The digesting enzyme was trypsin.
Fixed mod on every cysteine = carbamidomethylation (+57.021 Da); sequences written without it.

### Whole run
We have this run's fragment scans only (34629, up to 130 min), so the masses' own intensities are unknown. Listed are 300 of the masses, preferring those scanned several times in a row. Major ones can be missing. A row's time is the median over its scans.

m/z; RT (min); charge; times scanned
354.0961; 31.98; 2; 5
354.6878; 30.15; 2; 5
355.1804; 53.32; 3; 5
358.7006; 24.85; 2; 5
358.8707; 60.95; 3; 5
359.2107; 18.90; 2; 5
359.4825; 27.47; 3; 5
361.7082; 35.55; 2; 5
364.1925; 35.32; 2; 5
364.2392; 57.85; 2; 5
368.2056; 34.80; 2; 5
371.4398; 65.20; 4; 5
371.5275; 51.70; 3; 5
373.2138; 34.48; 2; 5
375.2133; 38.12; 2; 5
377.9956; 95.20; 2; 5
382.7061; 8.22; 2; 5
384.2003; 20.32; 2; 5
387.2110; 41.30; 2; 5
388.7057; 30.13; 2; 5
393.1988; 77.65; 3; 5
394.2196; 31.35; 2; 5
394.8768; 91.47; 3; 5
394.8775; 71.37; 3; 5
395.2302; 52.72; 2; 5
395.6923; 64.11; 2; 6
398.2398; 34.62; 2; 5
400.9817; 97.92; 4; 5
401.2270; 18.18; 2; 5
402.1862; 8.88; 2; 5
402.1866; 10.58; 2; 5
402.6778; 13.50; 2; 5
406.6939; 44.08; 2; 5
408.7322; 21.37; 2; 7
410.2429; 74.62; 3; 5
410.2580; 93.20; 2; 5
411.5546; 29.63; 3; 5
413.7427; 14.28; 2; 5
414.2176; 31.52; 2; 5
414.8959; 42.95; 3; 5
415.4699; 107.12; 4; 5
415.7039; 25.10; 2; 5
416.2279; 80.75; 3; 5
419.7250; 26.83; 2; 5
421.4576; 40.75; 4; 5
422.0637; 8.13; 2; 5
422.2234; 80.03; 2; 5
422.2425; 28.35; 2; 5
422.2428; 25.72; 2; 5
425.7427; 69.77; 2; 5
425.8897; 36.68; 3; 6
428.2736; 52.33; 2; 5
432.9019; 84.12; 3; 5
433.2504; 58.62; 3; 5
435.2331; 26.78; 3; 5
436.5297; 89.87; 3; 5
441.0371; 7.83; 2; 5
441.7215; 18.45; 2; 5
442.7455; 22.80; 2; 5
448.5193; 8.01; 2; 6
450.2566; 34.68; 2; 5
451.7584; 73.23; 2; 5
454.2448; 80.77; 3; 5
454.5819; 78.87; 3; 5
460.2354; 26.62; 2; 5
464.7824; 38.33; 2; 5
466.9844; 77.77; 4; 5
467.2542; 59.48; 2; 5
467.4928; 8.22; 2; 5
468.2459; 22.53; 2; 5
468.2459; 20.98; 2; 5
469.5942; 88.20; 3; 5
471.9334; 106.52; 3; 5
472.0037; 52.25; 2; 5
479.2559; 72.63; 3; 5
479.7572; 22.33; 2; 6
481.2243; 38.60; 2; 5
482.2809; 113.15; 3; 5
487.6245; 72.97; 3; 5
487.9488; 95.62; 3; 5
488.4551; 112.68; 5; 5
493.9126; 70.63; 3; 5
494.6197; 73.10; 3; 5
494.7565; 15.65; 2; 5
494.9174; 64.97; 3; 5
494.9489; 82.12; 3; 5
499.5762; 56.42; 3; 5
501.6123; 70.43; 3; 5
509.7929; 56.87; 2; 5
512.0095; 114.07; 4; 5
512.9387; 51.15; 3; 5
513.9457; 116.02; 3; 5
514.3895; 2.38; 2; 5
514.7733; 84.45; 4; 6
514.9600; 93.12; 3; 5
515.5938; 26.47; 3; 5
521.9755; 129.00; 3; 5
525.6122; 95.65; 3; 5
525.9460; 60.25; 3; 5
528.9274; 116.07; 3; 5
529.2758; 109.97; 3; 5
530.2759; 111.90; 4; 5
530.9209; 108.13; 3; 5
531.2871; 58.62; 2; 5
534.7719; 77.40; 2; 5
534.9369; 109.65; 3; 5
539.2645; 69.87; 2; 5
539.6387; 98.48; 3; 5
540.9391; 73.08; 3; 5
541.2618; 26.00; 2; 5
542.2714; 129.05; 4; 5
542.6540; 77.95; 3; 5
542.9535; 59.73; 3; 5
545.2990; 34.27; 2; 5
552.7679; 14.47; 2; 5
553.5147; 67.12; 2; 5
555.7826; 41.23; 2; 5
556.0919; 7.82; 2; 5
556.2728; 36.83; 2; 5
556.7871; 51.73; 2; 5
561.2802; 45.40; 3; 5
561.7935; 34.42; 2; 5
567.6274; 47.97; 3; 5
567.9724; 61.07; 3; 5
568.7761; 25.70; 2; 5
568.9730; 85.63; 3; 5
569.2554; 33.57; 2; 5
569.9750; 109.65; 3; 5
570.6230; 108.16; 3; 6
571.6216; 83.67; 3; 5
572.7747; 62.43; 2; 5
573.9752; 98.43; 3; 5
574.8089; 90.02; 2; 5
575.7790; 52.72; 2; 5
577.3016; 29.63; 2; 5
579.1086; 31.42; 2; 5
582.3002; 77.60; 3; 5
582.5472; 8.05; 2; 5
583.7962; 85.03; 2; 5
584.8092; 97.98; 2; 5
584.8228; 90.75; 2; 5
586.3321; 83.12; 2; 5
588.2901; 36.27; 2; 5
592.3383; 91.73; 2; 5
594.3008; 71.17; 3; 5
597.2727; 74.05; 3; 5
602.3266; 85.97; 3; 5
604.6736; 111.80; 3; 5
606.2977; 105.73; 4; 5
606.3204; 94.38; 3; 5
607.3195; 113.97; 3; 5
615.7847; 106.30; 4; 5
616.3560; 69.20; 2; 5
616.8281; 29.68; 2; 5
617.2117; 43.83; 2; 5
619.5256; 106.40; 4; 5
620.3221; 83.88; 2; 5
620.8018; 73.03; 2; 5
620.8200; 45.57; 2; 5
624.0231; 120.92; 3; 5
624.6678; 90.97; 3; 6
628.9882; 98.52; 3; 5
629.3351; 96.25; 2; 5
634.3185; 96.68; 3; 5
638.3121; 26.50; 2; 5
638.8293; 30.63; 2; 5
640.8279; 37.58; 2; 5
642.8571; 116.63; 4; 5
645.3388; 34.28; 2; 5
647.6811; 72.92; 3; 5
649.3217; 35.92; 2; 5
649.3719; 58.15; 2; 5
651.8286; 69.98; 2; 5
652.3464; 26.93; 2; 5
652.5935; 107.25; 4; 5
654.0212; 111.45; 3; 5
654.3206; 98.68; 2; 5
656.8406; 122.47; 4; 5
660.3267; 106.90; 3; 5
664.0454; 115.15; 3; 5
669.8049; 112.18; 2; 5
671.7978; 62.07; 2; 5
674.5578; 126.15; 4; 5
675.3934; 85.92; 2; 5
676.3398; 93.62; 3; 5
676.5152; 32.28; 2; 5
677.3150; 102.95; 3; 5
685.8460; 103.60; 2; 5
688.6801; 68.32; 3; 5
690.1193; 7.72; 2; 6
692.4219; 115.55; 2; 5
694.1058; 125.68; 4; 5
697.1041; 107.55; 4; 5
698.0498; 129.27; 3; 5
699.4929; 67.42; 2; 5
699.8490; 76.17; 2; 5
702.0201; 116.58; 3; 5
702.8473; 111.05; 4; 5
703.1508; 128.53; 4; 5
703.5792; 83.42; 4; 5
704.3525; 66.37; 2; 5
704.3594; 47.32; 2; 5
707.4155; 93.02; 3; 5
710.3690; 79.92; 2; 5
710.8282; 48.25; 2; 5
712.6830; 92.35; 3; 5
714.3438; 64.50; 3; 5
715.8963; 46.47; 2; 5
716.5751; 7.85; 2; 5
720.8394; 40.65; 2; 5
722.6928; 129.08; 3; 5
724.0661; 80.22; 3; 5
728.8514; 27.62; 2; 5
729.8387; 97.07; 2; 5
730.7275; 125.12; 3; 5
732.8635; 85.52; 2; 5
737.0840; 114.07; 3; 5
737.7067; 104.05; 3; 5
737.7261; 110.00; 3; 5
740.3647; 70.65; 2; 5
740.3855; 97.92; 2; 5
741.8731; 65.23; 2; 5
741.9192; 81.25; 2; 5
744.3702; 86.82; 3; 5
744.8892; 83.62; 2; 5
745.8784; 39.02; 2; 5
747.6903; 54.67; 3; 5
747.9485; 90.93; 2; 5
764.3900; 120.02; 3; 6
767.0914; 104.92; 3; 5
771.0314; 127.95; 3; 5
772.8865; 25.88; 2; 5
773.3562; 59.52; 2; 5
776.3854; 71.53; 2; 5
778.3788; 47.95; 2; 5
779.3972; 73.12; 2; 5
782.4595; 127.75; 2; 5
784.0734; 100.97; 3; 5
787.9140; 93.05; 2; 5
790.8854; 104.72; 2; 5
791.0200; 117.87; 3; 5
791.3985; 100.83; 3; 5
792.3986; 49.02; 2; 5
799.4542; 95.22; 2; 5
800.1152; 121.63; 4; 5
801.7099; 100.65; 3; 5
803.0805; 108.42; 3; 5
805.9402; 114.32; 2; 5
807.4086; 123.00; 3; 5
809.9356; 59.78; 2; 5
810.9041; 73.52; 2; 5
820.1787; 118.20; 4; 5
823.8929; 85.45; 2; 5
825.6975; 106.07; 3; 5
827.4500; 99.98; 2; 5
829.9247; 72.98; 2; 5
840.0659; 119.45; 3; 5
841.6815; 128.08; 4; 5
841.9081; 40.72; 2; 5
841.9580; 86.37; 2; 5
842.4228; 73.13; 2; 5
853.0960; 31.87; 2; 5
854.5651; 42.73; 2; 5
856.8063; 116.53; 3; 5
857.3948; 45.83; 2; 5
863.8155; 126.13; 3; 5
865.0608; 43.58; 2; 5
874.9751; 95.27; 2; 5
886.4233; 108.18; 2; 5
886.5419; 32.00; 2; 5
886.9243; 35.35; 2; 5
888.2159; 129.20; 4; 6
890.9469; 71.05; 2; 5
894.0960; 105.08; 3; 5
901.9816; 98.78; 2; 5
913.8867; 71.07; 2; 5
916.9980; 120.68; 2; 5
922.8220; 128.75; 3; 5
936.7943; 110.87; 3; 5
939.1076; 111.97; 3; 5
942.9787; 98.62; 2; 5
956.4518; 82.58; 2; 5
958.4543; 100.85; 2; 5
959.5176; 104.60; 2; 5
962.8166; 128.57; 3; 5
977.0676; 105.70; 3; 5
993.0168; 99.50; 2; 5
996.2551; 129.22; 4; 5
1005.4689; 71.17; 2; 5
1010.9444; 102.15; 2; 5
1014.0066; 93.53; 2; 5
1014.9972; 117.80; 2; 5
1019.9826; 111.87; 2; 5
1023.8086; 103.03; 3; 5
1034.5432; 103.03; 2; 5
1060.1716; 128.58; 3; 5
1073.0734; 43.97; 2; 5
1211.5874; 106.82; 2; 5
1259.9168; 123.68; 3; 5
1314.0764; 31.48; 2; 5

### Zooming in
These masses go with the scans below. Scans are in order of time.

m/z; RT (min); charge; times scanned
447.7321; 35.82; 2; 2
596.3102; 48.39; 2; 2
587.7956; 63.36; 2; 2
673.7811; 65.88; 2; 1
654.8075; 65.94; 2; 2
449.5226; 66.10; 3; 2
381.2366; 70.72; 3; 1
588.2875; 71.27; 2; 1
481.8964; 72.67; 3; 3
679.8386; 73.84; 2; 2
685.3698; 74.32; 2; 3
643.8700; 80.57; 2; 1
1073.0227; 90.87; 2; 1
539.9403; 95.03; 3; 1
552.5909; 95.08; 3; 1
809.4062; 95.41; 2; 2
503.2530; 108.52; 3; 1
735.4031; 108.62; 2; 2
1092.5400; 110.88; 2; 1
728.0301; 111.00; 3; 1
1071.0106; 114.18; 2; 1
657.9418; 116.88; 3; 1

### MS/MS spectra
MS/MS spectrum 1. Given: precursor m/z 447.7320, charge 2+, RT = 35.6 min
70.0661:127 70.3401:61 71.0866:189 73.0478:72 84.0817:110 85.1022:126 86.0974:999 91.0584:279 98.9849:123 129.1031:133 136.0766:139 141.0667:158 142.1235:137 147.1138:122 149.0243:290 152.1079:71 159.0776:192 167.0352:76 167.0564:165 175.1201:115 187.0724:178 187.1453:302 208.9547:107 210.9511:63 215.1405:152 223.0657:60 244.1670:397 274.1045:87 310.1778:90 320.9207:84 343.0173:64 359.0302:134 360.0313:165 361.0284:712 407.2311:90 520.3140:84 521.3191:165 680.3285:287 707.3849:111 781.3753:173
Proposed sequence: LTSADYPK - 0.99
Peak assignments: y1 at 147.1138 | y2 at 244.1670 | y3 at 407.2311 | y6 at 680.3285 | y7 at 781.3753 | b2 at 215.1405 | y1-H2O at 129.1031 | a2 at 187.1453 | int. SAD at 274.1045 | imm(P) at 70.0661 | imm(K-NH3) at 84.0817 | imm(L/I) at 86.0974 | imm(Y) at 136.0766

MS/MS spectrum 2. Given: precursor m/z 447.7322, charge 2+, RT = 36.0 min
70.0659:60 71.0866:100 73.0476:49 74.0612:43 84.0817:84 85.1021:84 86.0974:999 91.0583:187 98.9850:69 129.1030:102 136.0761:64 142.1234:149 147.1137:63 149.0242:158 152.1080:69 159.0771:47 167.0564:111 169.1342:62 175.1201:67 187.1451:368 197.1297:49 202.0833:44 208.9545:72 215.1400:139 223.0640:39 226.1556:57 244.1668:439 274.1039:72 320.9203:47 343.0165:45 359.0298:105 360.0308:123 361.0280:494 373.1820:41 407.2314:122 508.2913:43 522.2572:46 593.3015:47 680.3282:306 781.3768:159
Same precursor as scan 1 and at about the same time. Recurring here: scan 1's b2, y1, y2, y3, y6 and y7.
Proposed sequence: LTSADYPK - 0.99
Peak assignments: y1 at 147.1137 | y2 at 244.1668 | y3 at 407.2314 | y4 at 522.2572 | y5 at 593.3015 | y6 at 680.3282 | y7 at 781.3768 | b2 at 215.1400 | y1-H2O at 129.1030 | y2-H2O at 226.1556 | b2-H2O at 197.1297 | a2 at 187.1451 | int. SA at 159.0771 | int. SAD at 274.1039 | imm(P) at 70.0659 | imm(T) at 74.0612 | imm(K-NH3) at 84.0817 | imm(L/I) at 86.0974 | imm(Y) at 136.0761

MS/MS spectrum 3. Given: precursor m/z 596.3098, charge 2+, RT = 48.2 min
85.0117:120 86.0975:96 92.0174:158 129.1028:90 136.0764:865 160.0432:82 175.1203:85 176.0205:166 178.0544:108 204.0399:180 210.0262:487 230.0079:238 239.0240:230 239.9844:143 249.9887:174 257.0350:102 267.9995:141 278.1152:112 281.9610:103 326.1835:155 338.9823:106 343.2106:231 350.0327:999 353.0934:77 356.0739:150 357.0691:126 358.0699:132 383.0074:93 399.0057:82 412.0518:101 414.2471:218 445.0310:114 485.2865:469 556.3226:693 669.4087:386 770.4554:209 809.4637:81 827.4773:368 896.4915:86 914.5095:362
Proposed sequence: GGYSGTLAAAPAR - 0.99
Peak assignments: y1 at 175.1203 | y3 at 343.2106 | y4 at 414.2471 | y5 at 485.2865 | y6 at 556.3226 | y7 at 669.4087 | y8 at 770.4554 | y9 at 827.4773 | y10 at 914.5095 | b3 at 278.1152 | y3-NH3 at 326.1835 | y9-H2O at 809.4637 | y10-H2O at 896.4915 | imm(L/I) at 86.0975 | imm(Y) at 136.0764

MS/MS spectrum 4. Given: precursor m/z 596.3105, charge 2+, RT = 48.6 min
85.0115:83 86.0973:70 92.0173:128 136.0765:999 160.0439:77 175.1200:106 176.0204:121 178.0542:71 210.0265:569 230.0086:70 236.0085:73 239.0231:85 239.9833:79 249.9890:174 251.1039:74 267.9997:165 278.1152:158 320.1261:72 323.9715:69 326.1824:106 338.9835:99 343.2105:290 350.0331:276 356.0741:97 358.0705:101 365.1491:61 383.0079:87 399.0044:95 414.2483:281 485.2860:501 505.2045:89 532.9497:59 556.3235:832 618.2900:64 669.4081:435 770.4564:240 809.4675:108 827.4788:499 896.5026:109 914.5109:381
The same precursor as scan 3 and at about the same time. Recurring here: that scan's y3, y4, y5, y6, y7, y8, y9 and y10.
Proposed sequence: GGYSGTLAAAPAR - 0.99
Peak assignments: y1 at 175.1200 | y3 at 343.2105 | y4 at 414.2483 | y5 at 485.2860 | y6 at 556.3235 | y7 at 669.4081 | y8 at 770.4564 | y9 at 827.4788 | y10 at 914.5109 | b3 at 278.1152 | b4 at 365.1491 | y3-NH3 at 326.1824 | y9-H2O at 809.4675 | y10-H2O at 896.5026 | b6-H2O at 505.2045 | b7-H2O at 618.2900 | int. YS at 251.1039 | imm(L/I) at 86.0973 | imm(Y) at 136.0765

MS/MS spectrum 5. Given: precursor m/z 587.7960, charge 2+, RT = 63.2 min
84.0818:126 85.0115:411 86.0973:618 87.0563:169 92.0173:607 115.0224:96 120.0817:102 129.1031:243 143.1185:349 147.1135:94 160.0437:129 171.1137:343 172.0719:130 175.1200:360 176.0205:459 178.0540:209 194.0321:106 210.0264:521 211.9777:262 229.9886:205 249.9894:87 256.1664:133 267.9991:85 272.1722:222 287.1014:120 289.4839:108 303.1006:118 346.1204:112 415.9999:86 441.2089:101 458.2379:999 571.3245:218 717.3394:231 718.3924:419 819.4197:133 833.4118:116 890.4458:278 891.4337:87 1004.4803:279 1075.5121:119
Proposed sequence: VANGDFIPADR - 0.99
Peak assignments: y1 at 175.1200 | y4 at 458.2379 | y5 at 571.3245 | y6 at 718.3924 | y7 at 833.4118 | y8 at 890.4458 | y9 at 1004.4803 | y10 at 1075.5121 | b2 at 171.1137 | y4-NH3 at 441.2089 | a2 at 143.1185 | int. NG at 172.0719 | int. NGD at 287.1014 | imm(L/I) at 86.0973 | imm(N) at 87.0563 | imm(F) at 120.0817

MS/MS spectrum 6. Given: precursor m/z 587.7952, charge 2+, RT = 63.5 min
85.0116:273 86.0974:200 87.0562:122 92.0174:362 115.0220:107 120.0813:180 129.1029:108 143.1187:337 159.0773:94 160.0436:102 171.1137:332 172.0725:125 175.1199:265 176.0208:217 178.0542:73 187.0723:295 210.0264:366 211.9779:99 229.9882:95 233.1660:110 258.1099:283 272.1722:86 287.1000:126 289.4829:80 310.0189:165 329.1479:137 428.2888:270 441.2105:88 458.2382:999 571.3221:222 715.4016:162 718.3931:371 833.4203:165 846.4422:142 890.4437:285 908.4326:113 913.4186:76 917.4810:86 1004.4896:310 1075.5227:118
Same precursor as scan 5 and at about the same time. Recurring here: that scan's y1, y4, y5, y6, y7, y8, y9 and y10.
Proposed sequence: VANGDFIPADR - 0.99
Peak assignments: y1 at 175.1199 | y4 at 458.2382 | y5 at 571.3221 | y6 at 718.3931 | y7 at 833.4203 | y8 at 890.4437 | y9 at 1004.4896 | y10 at 1075.5227 | b2 at 171.1137 | y4-NH3 at 441.2105 | a2 at 143.1187 | int. AD-CO at 159.0773 | int. NG at 172.0725 | int. AD at 187.0723 | int. NGD at 287.1000 | imm(L/I) at 86.0974 | imm(N) at 87.0562 | imm(F) at 120.0813

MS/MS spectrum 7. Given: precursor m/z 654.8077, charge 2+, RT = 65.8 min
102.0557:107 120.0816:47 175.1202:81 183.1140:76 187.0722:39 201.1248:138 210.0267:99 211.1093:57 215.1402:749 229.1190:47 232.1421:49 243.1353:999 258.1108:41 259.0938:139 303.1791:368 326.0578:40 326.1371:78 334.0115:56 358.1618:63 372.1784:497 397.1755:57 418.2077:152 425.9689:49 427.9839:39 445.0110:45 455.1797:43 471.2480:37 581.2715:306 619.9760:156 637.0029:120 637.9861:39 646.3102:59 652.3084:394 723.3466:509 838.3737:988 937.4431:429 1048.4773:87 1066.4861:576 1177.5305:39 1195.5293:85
Proposed sequence: LEEVDAAYDAGR - 0.99
Peak assignments: y1 at 175.1202 | y2 at 232.1421 | y3 at 303.1791 | y4 at 418.2077 | y5 at 581.2715 | y6 at 652.3084 | y7 at 723.3466 | y8 at 838.3737 | y9 at 937.4431 | y10 at 1066.4861 | y11 at 1195.5293 | b2 at 243.1353 | b3 at 372.1784 | b4 at 471.2480 | y10-H2O at 1048.4773 | a2 at 215.1402 | int. DA at 187.0722 | int. EV-CO at 201.1248 | int. EV-H2O at 211.1093 | int. EV at 229.1190 | int. DAA at 258.1108 | int. EE at 259.0938 | int. EEV at 358.1618 | imm(E) at 102.0557

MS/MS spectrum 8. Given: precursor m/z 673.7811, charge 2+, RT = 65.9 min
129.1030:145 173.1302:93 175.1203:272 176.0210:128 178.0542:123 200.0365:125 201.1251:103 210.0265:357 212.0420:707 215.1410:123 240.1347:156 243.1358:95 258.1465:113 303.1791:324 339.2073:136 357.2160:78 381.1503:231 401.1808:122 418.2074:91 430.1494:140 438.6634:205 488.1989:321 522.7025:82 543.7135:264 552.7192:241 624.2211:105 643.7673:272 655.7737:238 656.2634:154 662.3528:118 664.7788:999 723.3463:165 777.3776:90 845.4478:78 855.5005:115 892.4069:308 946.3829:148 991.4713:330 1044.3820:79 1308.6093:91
Relative to scan 7, this peptide measures about 37.95 Da heavier. The peaks in common include scan 7's b2, y1, y3, y4 and y7.
Proposed sequence: LEEVDAAYDAGR plus a calcium ion in place of two protons (+37.947 Da), site not determined - 0.90
Peak assignments: y1 at 175.1203 | y3 at 303.1791 | y4 at 418.2074 | y7 at 723.3463 | y8²⁺ at 438.6634 | y9²⁺ at 488.1989 | y10²⁺ at 552.7192 | b2 at 243.1358 | b5 at 624.2211 | b9 at 1044.3820 | y4-NH3 at 401.1808 | y8-NH3²⁺ at 430.1494 | y10-H2O²⁺ at 543.7135 | a2 at 215.1410 | prec-H2O²⁺ at 664.7788

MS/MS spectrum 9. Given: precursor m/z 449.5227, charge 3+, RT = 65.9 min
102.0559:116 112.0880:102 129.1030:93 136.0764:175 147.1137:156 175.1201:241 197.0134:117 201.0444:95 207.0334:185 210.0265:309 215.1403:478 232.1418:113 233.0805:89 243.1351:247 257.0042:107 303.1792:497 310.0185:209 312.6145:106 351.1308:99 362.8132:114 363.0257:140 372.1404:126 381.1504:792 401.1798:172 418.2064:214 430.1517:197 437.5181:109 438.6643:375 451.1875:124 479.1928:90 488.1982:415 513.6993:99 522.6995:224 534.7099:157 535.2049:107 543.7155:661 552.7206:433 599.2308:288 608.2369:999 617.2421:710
The same neutral mass as scan 8, in a different charge state and at about the same time. The peaks in common include that scan's b2, y1, y3, y4, y8²⁺, y9²⁺ and y10²⁺.
Proposed sequence: LEEVDAAYDAGR, carrying a calcium ion in place of two protons (+37.947 Da) at an undetermined site - 0.90
Peak assignments: y1 at 175.1201 | y2 at 232.1418 | y3 at 303.1792 | y4 at 418.2064 | y8²⁺ at 438.6643 | y9²⁺ at 488.1982 | y10²⁺ at 552.7206 | y11²⁺ at 617.2421 | b2 at 243.1351 | y4-NH3 at 401.1798 | y8-NH3²⁺ at 430.1517 | y9-H2O²⁺ at 479.1928 | y10-H2O²⁺ at 543.7155 | y11-H2O²⁺ at 608.2369 | a2 at 215.1403 | imm(E) at 102.0559 | imm(R-NH3) at 112.0880 | imm(Y) at 136.0764

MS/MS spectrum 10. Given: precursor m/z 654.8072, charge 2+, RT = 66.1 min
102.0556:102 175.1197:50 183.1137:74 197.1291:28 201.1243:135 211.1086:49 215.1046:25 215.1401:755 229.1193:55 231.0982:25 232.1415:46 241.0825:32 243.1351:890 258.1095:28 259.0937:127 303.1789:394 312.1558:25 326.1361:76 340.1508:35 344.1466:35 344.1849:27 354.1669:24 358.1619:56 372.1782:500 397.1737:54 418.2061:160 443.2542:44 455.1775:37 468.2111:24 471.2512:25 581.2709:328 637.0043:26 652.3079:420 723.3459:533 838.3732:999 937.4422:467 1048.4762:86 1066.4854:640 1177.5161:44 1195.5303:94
The same precursor as scan 7 and at about the same time. The peaks in common include scan 7's y4, y5, y6, y7, y8, y9, y10 and y11.
Proposed sequence: LEEVDAAYDAGR - 0.99
Peak assignments: y1 at 175.1197 | y2 at 232.1415 | y3 at 303.1789 | y4 at 418.2061 | y5 at 581.2709 | y6 at 652.3079 | y7 at 723.3459 | y8 at 838.3732 | y9 at 937.4422 | y10 at 1066.4854 | y11 at 1195.5303 | b2 at 243.1351 | b3 at 372.1782 | b4 at 471.2512 | y10-H2O at 1048.4762 | y11-H2O at 1177.5161 | b3-H2O at 354.1669 | a2 at 215.1401 | a3 at 344.1849 | a4 at 443.2542 | int. EV-CO at 201.1243 | int. EV-H2O at 211.1086 | int. VD at 215.1046 | int. EV at 229.1193 | int. EE-CO at 231.0982 | int. EE-H2O at 241.0825 | int. DAA at 258.1095 | int. EE at 259.0937 | int. EVD-H2O at 326.1361 | int. EEV-H2O at 340.1508 | int. EVD at 344.1466 | int. EEV at 358.1619 | imm(E) at 102.0556

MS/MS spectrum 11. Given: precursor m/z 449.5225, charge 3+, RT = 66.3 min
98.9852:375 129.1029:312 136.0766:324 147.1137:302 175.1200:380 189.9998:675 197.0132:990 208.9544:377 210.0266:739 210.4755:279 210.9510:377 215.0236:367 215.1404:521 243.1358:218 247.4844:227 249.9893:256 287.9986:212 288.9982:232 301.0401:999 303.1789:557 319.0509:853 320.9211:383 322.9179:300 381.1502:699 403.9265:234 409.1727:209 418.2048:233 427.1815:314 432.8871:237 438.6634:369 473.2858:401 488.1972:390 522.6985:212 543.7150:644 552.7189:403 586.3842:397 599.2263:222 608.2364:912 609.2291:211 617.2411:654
Same precursor as scan 9 and at about the same time. The peaks in common include scan 9's b2, y1, y3, y4, y8²⁺, y9²⁺, y10²⁺ and y11²⁺.
Proposed sequence: LEEVDAAYDAGR with a calcium ion in place of two protons (+37.947 Da); the site is not settled - 0.90
Peak assignments: y1 at 175.1200 | y3 at 303.1789 | y4 at 418.2048 | y8²⁺ at 438.6634 | y9²⁺ at 488.1972 | y10²⁺ at 552.7189 | y11²⁺ at 617.2411 | b2 at 243.1358 | y10-H2O²⁺ at 543.7150 | y11-H2O²⁺ at 608.2364 | a2 at 215.1404 | imm(Y) at 136.0766

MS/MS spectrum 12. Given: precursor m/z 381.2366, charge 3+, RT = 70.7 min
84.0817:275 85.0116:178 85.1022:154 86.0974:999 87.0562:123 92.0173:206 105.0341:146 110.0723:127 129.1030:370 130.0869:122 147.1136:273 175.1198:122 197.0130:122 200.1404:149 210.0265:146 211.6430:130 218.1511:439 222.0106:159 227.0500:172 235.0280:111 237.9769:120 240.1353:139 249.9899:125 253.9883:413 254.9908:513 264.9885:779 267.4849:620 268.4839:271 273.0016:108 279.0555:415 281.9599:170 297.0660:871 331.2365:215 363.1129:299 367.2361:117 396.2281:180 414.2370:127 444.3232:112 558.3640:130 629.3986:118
Proposed sequence: EKGVVANLIAK - 0.99
Peak assignments: y1 at 147.1136 | y2 at 218.1511 | y3 at 331.2365 | y4 at 444.3232 | y5 at 558.3640 | y6 at 629.3986 | b4 at 414.2370 | y1-H2O at 129.1030 | y1-NH3 at 130.0869 | y2-H2O at 200.1404 | b2-H2O at 240.1353 | b4-H2O at 396.2281 | imm(K-NH3) at 84.0817 | imm(L/I) at 86.0974 | imm(N) at 87.0562

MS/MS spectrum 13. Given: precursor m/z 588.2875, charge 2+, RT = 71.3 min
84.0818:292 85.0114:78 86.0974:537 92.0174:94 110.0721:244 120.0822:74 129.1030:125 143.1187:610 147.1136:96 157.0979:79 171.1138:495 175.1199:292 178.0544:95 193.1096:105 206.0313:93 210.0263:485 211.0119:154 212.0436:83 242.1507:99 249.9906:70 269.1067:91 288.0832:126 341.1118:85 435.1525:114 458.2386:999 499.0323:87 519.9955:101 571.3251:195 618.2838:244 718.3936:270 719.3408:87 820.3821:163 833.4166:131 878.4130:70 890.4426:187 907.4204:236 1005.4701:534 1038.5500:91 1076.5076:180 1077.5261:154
Compared with scan 5, this peptide measures about 0.98 Da heavier. Shared peaks include that scan's b2, y1, y4, y5, y6, y7 and y8. Shifted by that mass: that scan's y9 to 1005.4701, y10 to 1076.5076.
Proposed sequence: VAN[+0.9840]GDFIPADR - 0.99
Peak assignments: y1 at 175.1199 | y4 at 458.2386 | y5 at 571.3251 | y6 at 718.3936 | y7 at 833.4166 | y8 at 890.4426 | y9 at 1005.4701 | y10 at 1076.5076 | b2 at 171.1138 | a2 at 143.1187 | int. N[+0.9840]GD at 288.0832 | int. N[+0.9840]GDF at 435.1525 | imm(L/I) at 86.0974 | imm(F) at 120.0822

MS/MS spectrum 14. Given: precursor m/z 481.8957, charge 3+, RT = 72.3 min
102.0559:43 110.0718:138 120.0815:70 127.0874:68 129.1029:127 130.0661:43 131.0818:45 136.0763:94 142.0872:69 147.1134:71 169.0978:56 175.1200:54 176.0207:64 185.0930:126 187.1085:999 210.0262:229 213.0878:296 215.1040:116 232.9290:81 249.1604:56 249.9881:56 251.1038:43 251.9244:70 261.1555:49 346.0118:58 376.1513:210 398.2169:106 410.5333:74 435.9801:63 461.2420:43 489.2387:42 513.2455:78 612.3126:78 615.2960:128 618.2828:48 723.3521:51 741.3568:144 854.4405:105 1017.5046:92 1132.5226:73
Proposed sequence: DVPDYIEVDHNK - 0.99
Peak assignments: y1 at 147.1134 | y2 at 261.1555 | y2²⁺ at 131.0818 | y3 at 398.2169 | y4 at 513.2455 | y5 at 612.3126 | y6 at 741.3568 | y7 at 854.4405 | y8 at 1017.5046 | y9 at 1132.5226 | y10²⁺ at 615.2960 | y10³⁺ at 410.5333 | b2 at 215.1040 | y1-H2O at 129.1029 | y6-H2O at 723.3521 | a2 at 187.1085 | int. PD-CO at 185.0930 | int. PD at 213.0878 | int. PDY at 376.1513 | int. PDYI at 489.2387 | int. PDYIE at 618.2828 | imm(E) at 102.0559 | imm(H) at 110.0718 | imm(Y) at 136.0763

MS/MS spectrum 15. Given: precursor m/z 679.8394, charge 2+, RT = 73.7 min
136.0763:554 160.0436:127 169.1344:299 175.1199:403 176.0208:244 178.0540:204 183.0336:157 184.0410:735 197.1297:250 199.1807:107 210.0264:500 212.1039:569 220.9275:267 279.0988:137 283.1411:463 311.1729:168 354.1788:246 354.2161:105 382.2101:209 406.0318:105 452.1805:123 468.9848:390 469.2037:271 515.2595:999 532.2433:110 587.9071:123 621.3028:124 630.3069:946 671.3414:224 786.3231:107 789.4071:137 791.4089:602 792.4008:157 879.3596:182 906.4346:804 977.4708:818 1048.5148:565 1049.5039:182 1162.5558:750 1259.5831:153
Proposed sequence: VPNAADLYPAGDR - 0.99
Peak assignments: y1 at 175.1199 | y5 at 515.2595 | y7 at 791.4089 | y8 at 906.4346 | y9 at 977.4708 | y10 at 1048.5148 | y11 at 1162.5558 | y12²⁺ at 630.3069 | b2 at 197.1297 | b3 at 311.1729 | b4 at 382.2101 | y12-H2O²⁺ at 621.3028 | a2 at 169.1344 | a4 at 354.2161 | int. PN at 212.1039 | int. PNA at 283.1411 | int. PNAA at 354.1788 | int. PNAAD at 469.2037 | imm(Y) at 136.0763

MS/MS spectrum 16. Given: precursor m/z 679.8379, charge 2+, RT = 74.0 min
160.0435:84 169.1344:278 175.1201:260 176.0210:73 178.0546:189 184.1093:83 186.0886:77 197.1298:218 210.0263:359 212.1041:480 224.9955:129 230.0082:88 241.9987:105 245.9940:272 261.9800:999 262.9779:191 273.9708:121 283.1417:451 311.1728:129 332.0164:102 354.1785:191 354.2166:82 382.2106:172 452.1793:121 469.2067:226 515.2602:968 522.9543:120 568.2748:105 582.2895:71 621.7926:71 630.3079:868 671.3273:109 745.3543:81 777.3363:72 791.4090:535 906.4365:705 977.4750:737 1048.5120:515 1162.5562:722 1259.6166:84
Same precursor as scan 15 and at about the same time. The peaks in common include scan 15's y1, y5, y7, y8, y9, y10, y11 and y12²⁺.
Proposed sequence: VPNAADLYPAGDR - 0.99
Peak assignments: y1 at 175.1201 | y5 at 515.2602 | y7 at 791.4090 | y8 at 906.4365 | y9 at 977.4750 | y10 at 1048.5120 | y11 at 1162.5562 | y12 at 1259.6166 | y12²⁺ at 630.3079 | b2 at 197.1298 | b3 at 311.1728 | b4 at 382.2106 | b6 at 568.2748 | y12-NH3²⁺ at 621.7926 | a2 at 169.1344 | a4 at 354.2166 | prec-NH3²⁺ at 671.3273 | int. PN-CO at 184.1093 | int. NA at 186.0886 | int. PN at 212.1041 | int. PNA at 283.1417 | int. PNAA at 354.1785 | int. PNAAD at 469.2067 | int. PNAADL at 582.2895

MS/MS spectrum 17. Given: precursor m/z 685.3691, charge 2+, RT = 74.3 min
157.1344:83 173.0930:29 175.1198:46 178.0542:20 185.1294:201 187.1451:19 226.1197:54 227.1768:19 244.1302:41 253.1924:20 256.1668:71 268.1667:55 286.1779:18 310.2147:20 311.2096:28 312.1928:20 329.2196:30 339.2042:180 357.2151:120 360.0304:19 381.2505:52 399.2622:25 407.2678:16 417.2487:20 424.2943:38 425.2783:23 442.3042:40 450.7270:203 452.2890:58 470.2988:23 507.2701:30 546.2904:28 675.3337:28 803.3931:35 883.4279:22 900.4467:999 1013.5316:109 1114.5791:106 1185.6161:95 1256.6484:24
Proposed sequence: LAATLPQEELER - 0.99
Peak assignments: y1 at 175.1198 | y3 at 417.2487 | y4 at 546.2904 | y5 at 675.3337 | y6 at 803.3931 | y7 at 900.4467 | y7²⁺ at 450.7270 | y8 at 1013.5316 | y8²⁺ at 507.2701 | y9 at 1114.5791 | y10 at 1185.6161 | y11 at 1256.6484 | b2 at 185.1294 | b3 at 256.1668 | b4 at 357.2151 | b5 at 470.2988 | y7-NH3 at 883.4279 | b4-H2O at 339.2042 | b5-H2O at 452.2890 | a2 at 157.1344 | a4 at 329.2196 | a5 at 442.3042 | int. AT at 173.0930 | int. PQ at 226.1197 | int. AAT at 244.1302 | int. ATL-H2O at 268.1667 | int. ATL at 286.1779 | int. TLP at 312.1928

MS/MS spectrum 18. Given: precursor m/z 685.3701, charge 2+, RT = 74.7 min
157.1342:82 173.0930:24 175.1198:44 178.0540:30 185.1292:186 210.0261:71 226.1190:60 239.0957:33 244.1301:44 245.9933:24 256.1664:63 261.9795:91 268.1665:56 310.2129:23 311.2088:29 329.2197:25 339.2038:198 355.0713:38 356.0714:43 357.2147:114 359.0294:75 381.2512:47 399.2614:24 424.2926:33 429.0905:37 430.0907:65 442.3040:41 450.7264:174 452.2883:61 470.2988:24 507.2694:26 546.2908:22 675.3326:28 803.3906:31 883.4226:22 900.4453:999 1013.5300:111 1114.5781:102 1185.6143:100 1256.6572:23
Same precursor as scan 17 and at about the same time. Shared peaks include scan 17's y6, y7, y7²⁺, y8, y8²⁺, y9, y10 and y11.
Proposed sequence: LAATLPQEELER - 0.99
Peak assignments: y1 at 175.1198 | y4 at 546.2908 | y5 at 675.3326 | y6 at 803.3906 | y7 at 900.4453 | y7²⁺ at 450.7264 | y8 at 1013.5300 | y8²⁺ at 507.2694 | y9 at 1114.5781 | y10 at 1185.6143 | y11 at 1256.6572 | b2 at 185.1292 | b3 at 256.1664 | b4 at 357.2147 | b5 at 470.2988 | y7-NH3 at 883.4226 | b4-H2O at 339.2038 | b5-H2O at 452.2883 | a2 at 157.1342 | a4 at 329.2197 | a5 at 442.3040 | int. AT at 173.0930 | int. PQ at 226.1190 | int. AAT at 244.1301

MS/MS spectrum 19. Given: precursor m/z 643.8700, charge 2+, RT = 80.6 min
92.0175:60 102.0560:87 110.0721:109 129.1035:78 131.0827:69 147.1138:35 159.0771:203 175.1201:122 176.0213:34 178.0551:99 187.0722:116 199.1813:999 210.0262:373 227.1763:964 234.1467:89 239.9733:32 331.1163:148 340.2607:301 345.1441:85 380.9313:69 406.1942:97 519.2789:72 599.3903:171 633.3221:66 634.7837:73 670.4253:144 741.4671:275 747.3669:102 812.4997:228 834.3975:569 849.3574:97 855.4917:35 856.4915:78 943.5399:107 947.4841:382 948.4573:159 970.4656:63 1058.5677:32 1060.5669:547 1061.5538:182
Proposed sequence: IILISNNLGDSK - 0.99
Peak assignments: y1 at 147.1138 | y2 at 234.1467 | y4 at 406.1942 | y5 at 519.2789 | y6 at 633.3221 | y7 at 747.3669 | y8 at 834.3975 | y9 at 947.4841 | y10 at 1060.5669 | b2 at 227.1763 | b3 at 340.2607 | y1-H2O at 129.1035 | a2 at 199.1813
Probable second peptide in the scan: SAADMAAAPLTIR (2+), giving b2 at 159.0771 | y1 at 175.1201 | b4 at 345.1441 | y5 at 599.3903 | y6 at 670.4253 | y7 at 741.4671 | y8 at 812.4997 | y9 at 943.5399 | y10 at 1058.5677

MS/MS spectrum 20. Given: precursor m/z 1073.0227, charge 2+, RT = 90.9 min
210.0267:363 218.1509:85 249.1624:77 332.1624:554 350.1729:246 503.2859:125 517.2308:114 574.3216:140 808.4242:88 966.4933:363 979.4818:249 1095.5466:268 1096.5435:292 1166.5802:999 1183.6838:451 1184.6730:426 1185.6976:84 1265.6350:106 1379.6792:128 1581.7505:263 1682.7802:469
Proposed sequence: VSYITSDNVAEGTYAADAVAK - 0.99
Peak assignments: y2 at 218.1509 | y5 at 503.2859 | y6 at 574.3216 | y8 at 808.4242 | y10 at 966.4933 | y11 at 1095.5466 | y12 at 1166.5802 | y13 at 1265.6350 | y14 at 1379.6792 | y16 at 1581.7505 | y17 at 1682.7802 | b3 at 350.1729 | b9 at 979.4818 | b3-H2O at 332.1624 | y11 iso1 at 1096.5435

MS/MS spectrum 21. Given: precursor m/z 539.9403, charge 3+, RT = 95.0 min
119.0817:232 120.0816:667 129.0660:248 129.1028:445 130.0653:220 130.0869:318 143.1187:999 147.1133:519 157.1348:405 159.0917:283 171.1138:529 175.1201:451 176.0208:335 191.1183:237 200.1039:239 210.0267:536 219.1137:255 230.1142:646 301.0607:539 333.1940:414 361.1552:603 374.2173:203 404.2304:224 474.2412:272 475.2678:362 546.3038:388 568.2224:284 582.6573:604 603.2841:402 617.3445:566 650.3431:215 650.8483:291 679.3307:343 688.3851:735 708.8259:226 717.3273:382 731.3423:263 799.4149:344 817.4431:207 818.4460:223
Proposed sequence: TQMIEQAQAAAAAWK - 0.99
Peak assignments: y1 at 147.1133 | y2 at 333.1940 | y3 at 404.2304 | y4 at 475.2678 | y5 at 546.3038 | y6 at 617.3445 | y7 at 688.3851 | b2 at 230.1142 | b3 at 361.1552 | b4 at 474.2412 | b5 at 603.2841 | b6 at 731.3423 | y1-H2O at 129.1028 | y1-NH3 at 130.0869 | y8-NH3 at 799.4149 | int. QA at 200.1039 | imm(W) at 159.0917

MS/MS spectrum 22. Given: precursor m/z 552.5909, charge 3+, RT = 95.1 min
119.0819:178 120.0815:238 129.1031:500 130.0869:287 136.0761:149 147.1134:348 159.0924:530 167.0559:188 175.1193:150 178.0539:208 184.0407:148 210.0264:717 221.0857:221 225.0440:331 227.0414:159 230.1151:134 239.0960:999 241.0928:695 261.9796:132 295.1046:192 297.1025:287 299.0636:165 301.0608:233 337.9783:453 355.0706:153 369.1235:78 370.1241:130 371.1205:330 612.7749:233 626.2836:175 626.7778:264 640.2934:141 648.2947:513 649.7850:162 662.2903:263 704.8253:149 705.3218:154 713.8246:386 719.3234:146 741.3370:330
Proposed sequence: no peptide assigned

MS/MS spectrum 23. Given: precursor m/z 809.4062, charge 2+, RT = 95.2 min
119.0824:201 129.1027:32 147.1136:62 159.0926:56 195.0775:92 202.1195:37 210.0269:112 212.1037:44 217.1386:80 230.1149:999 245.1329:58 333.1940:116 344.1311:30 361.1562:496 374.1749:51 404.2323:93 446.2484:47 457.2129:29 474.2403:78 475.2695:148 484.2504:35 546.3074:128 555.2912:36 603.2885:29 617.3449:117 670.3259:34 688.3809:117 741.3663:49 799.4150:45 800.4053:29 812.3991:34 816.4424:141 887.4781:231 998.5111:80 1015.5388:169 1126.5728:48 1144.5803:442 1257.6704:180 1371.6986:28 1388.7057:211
The same neutral mass as scan 21, at another charge and at about the same time. Shared peaks include that scan's b5, y1, y2, y3, y4, y5, y6 and y7.
Proposed sequence: TQMIEQAQAAAAAWK - 0.99
Peak assignments: y1 at 147.1136 | y2 at 333.1940 | y3 at 404.2323 | y4 at 475.2695 | y5 at 546.3074 | y6 at 617.3449 | y7 at 688.3809 | y8 at 816.4424 | y9 at 887.4781 | y10 at 1015.5388 | y11 at 1144.5803 | y12 at 1257.6704 | y13 at 1388.7057 | b2 at 230.1149 | b3 at 361.1562 | b4 at 474.2403 | b5 at 603.2885 | y1-H2O at 129.1027 | y8-NH3 at 799.4150 | y10-NH3 at 998.5111 | y11-H2O at 1126.5728 | b2-H2O at 212.1037 | b3-NH3 at 344.1311 | b4-NH3 at 457.2129 | a2 at 202.1195 | a4 at 446.2484 | prec-H2O²⁺ at 800.4053 | int. MI-CO at 217.1386 | int. MI at 245.1329 | int. MIE at 374.1749 | imm(W) at 159.0926

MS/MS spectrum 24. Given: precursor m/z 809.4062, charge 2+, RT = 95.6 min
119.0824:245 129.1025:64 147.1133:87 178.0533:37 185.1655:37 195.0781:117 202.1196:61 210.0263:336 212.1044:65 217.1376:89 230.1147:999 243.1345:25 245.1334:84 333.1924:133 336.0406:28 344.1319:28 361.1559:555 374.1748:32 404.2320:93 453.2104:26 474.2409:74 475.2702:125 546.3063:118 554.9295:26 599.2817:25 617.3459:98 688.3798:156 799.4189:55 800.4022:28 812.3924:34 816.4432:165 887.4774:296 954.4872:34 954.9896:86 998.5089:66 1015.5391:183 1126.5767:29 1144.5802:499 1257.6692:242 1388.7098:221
The same precursor as scan 23 and at about the same time. The peaks in common include that scan's y6, y7, y8, y9, y10, y11, y12 and y13.
Proposed sequence: TQMIEQAQAAAAAWK - 0.99
Peak assignments: y1 at 147.1133 | y2 at 333.1924 | y3 at 404.2320 | y4 at 475.2702 | y5 at 546.3063 | y6 at 617.3459 | y7 at 688.3798 | y8 at 816.4432 | y9 at 887.4774 | y10 at 1015.5391 | y11 at 1144.5802 | y12 at 1257.6692 | y13 at 1388.7098 | b2 at 230.1147 | b3 at 361.1559 | b4 at 474.2409 | y1-H2O at 129.1025 | y8-NH3 at 799.4189 | y10-NH3 at 998.5089 | y11-H2O at 1126.5767 | b2-H2O at 212.1044 | b3-NH3 at 344.1319 | a2 at 202.1196 | prec-H2O²⁺ at 800.4022 | int. MI-CO at 217.1376 | int. IE at 243.1345 | int. MI at 245.1334 | int. MIE at 374.1748

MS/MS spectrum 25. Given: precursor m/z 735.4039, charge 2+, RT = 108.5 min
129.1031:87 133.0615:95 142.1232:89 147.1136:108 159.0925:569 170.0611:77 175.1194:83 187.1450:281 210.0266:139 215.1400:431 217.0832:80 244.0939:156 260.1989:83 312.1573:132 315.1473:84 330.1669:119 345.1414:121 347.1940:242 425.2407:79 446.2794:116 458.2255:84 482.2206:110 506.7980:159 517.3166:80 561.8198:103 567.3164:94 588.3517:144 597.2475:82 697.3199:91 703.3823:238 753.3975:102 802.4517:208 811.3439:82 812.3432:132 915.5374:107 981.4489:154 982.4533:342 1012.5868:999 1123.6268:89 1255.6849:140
Proposed sequence: LTDQPLVDAAWLK - 0.99
Peak assignments: y1 at 147.1136 | y2 at 260.1989 | y3 at 446.2794 | y4 at 517.3166 | y5 at 588.3517 | y6 at 703.3823 | y7 at 802.4517 | y8 at 915.5374 | y9 at 1012.5868 | y9²⁺ at 506.7980 | y11 at 1255.6849 | b2 at 215.1400 | b3 at 330.1669 | b4 at 458.2255 | y1-H2O at 129.1031 | y10-NH3 at 1123.6268 | y10-H2O²⁺ at 561.8198 | b3-H2O at 312.1573 | a2 at 187.1450 | int. TD at 217.0832 | int. DQ at 244.0939 | int. TDQ at 345.1414 | int. PLVD at 425.2407 | int. PLVDAA at 567.3164 | imm(W) at 159.0925
Probable second peptide in the scan: GDWQGLDVDFCR (2+), giving y1 at 175.1194 | y3 at 482.2206 | y4 at 597.2475 | y6 at 811.3439 | y8 at 981.4489

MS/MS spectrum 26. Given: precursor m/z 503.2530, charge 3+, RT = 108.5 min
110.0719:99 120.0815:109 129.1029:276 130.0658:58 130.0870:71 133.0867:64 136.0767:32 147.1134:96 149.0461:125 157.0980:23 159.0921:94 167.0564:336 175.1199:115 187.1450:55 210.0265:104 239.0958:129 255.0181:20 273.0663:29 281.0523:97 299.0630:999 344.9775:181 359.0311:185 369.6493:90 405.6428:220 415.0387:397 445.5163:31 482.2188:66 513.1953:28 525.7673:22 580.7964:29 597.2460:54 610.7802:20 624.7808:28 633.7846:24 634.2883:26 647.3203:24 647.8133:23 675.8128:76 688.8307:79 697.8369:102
Proposed sequence: LTDQPLVDAAWLK, carrying a calcium ion in place of two protons (+37.947 Da) at an undetermined site - 0.40
Peak assignments: y1 at 147.1134 | y9²⁺ at 525.7673 | y11²⁺ at 647.3203 | y12²⁺ at 697.8369 | y1-H2O at 129.1029 | y1-NH3 at 130.0870 | y10-H2O²⁺ at 580.7964 | y12-H2O²⁺ at 688.8307 | a2 at 187.1450 | imm(W) at 159.0921

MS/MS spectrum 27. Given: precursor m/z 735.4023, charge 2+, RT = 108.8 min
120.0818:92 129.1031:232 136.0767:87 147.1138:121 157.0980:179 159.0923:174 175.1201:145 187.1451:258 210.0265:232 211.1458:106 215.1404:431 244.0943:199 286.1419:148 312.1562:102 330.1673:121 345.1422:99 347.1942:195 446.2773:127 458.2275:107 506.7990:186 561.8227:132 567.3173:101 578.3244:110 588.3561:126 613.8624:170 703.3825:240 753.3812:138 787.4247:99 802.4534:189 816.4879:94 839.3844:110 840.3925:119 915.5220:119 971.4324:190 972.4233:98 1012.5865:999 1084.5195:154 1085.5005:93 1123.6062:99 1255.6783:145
The same precursor as scan 25 and at about the same time. Recurring here: that scan's y1, y3, y5, y6, y7, y9, y9²⁺ and y11.
Proposed sequence: LTDQPLVDAAWLK - 0.99
Peak assignments: y1 at 147.1138 | y3 at 446.2773 | y5 at 588.3561 | y6 at 703.3825 | y7 at 802.4534 | y9 at 1012.5865 | y9²⁺ at 506.7990 | y11 at 1255.6783 | b2 at 215.1404 | b3 at 330.1673 | b4 at 458.2275 | y1-H2O at 129.1031 | y10-H2O²⁺ at 561.8227 | b3-H2O at 312.1562 | a2 at 187.1451 | int. PL at 211.1458 | int. DQ at 244.0943 | int. VDA at 286.1419 | int. TDQ at 345.1422 | int. PLVDAA at 567.3173 | imm(W) at 159.0923

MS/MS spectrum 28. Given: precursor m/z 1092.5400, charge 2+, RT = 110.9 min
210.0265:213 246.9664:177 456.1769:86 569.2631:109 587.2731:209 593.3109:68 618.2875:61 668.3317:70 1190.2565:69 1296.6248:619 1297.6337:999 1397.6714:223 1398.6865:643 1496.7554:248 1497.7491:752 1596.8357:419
Proposed sequence: ETADGLVVTPYTVQDSSMLR isolated at M+2 - 0.90
Peak assignments: y5 at 593.3109 | y11 at 1296.6248 | y12 at 1397.6714 | y13 at 1496.7554 | b6 at 587.2731 | b5-H2O at 456.1769 | b6-H2O at 569.2631 | b7-H2O at 668.3317 | y11 iso1 at 1297.6337 | y12 iso1 at 1398.6865 | y13 iso1 at 1497.7491

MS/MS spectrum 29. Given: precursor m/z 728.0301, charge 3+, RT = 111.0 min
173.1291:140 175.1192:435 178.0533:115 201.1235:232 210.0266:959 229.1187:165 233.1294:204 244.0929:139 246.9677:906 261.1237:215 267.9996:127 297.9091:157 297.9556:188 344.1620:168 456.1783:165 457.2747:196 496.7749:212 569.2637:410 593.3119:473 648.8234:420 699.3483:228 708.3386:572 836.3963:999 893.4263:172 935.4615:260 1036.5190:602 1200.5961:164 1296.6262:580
Proposed sequence: ETADGLVVTPYTVQDSSMLR - 0.90
Peak assignments: y1 at 175.1192 | y5 at 593.3119 | y6 at 708.3386 | y7 at 836.3963 | y8 at 935.4615 | y9 at 1036.5190 | y11 at 1296.6262 | y11²⁺ at 648.8234 | y12²⁺ at 699.3483 | b5-H2O at 456.1783 | b6-H2O at 569.2637 | int. VT-CO at 173.1291 | int. VT at 201.1235 | int. PY-CO at 233.1294 | int. QD at 244.0929 | int. PY at 261.1237

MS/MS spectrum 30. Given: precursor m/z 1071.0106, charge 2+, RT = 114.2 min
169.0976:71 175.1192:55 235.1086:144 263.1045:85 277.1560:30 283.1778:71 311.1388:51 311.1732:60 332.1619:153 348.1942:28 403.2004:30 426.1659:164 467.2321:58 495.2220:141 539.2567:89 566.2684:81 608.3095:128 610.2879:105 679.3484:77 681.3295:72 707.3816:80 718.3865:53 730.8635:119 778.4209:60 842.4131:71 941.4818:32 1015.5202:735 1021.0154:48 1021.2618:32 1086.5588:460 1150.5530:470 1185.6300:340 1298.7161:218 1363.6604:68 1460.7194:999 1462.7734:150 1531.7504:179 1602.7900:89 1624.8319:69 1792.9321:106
Proposed sequence: DFYLAAPGGVPTQTAFSQDR - 0.90
Peak assignments: y1 at 175.1192 | y10 at 1150.5530 | y13 at 1363.6604 | y14 at 1460.7194 | y14²⁺ at 730.8635 | y15 at 1531.7504 | y16 at 1602.7900 | b2 at 263.1045 | b3 at 426.1659 | b4 at 539.2567 | b5 at 610.2879 | b6 at 681.3295 | a2 at 235.1086 | int. AP at 169.0976 | int. YL at 277.1560 | int. FY at 311.1388 | int. PGGV at 311.1732 | int. YLA at 348.1942

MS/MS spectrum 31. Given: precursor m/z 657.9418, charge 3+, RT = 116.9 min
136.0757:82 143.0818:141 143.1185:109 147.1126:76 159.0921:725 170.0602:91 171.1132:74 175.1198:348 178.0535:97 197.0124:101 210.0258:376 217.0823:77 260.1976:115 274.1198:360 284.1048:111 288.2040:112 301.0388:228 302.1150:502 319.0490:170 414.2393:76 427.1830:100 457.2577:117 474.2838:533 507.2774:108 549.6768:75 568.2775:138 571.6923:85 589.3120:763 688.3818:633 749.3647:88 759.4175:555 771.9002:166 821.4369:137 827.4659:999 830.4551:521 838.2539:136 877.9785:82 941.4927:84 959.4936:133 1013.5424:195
Proposed sequence: no confident match

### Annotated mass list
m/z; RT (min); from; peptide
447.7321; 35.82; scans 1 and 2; LTSADYPK
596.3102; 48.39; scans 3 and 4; GGYSGTLAAAPAR
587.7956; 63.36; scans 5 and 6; VANGDFIPADR
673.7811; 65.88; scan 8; LEEVDAAYDAGR + a calcium ion in place of two protons (+37.947 Da) (site open)
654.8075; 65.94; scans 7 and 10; LEEVDAAYDAGR
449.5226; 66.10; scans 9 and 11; LEEVDAAYDAGR + a calcium ion in place of two protons (+37.947 Da) (site open)
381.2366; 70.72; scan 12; EKGVVANLIAK
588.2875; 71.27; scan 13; VAN[+0.9840]GDFIPADR
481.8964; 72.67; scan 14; DVPDYIEVDHNK
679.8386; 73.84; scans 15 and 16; VPNAADLYPAGDR
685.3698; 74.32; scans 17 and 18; LAATLPQEELER
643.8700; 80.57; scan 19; IILISNNLGDSK
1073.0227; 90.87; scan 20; VSYITSDNVAEGTYAADAVAK
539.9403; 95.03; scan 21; TQMIEQAQAAAAAWK
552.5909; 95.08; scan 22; unknown
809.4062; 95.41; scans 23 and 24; TQMIEQAQAAAAAWK
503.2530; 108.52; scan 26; LTDQPLVDAAWLK plus a calcium ion in place of two protons (+37.947 Da), site not determined (only a guess)
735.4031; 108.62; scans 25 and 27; LTDQPLVDAAWLK
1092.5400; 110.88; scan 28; ETADGLVVTPYTVQDSSMLR isolated at M+2
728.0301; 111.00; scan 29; ETADGLVVTPYTVQDSSMLR
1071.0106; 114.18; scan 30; DFYLAAPGGVPTQTAFSQDR
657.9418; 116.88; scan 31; unknown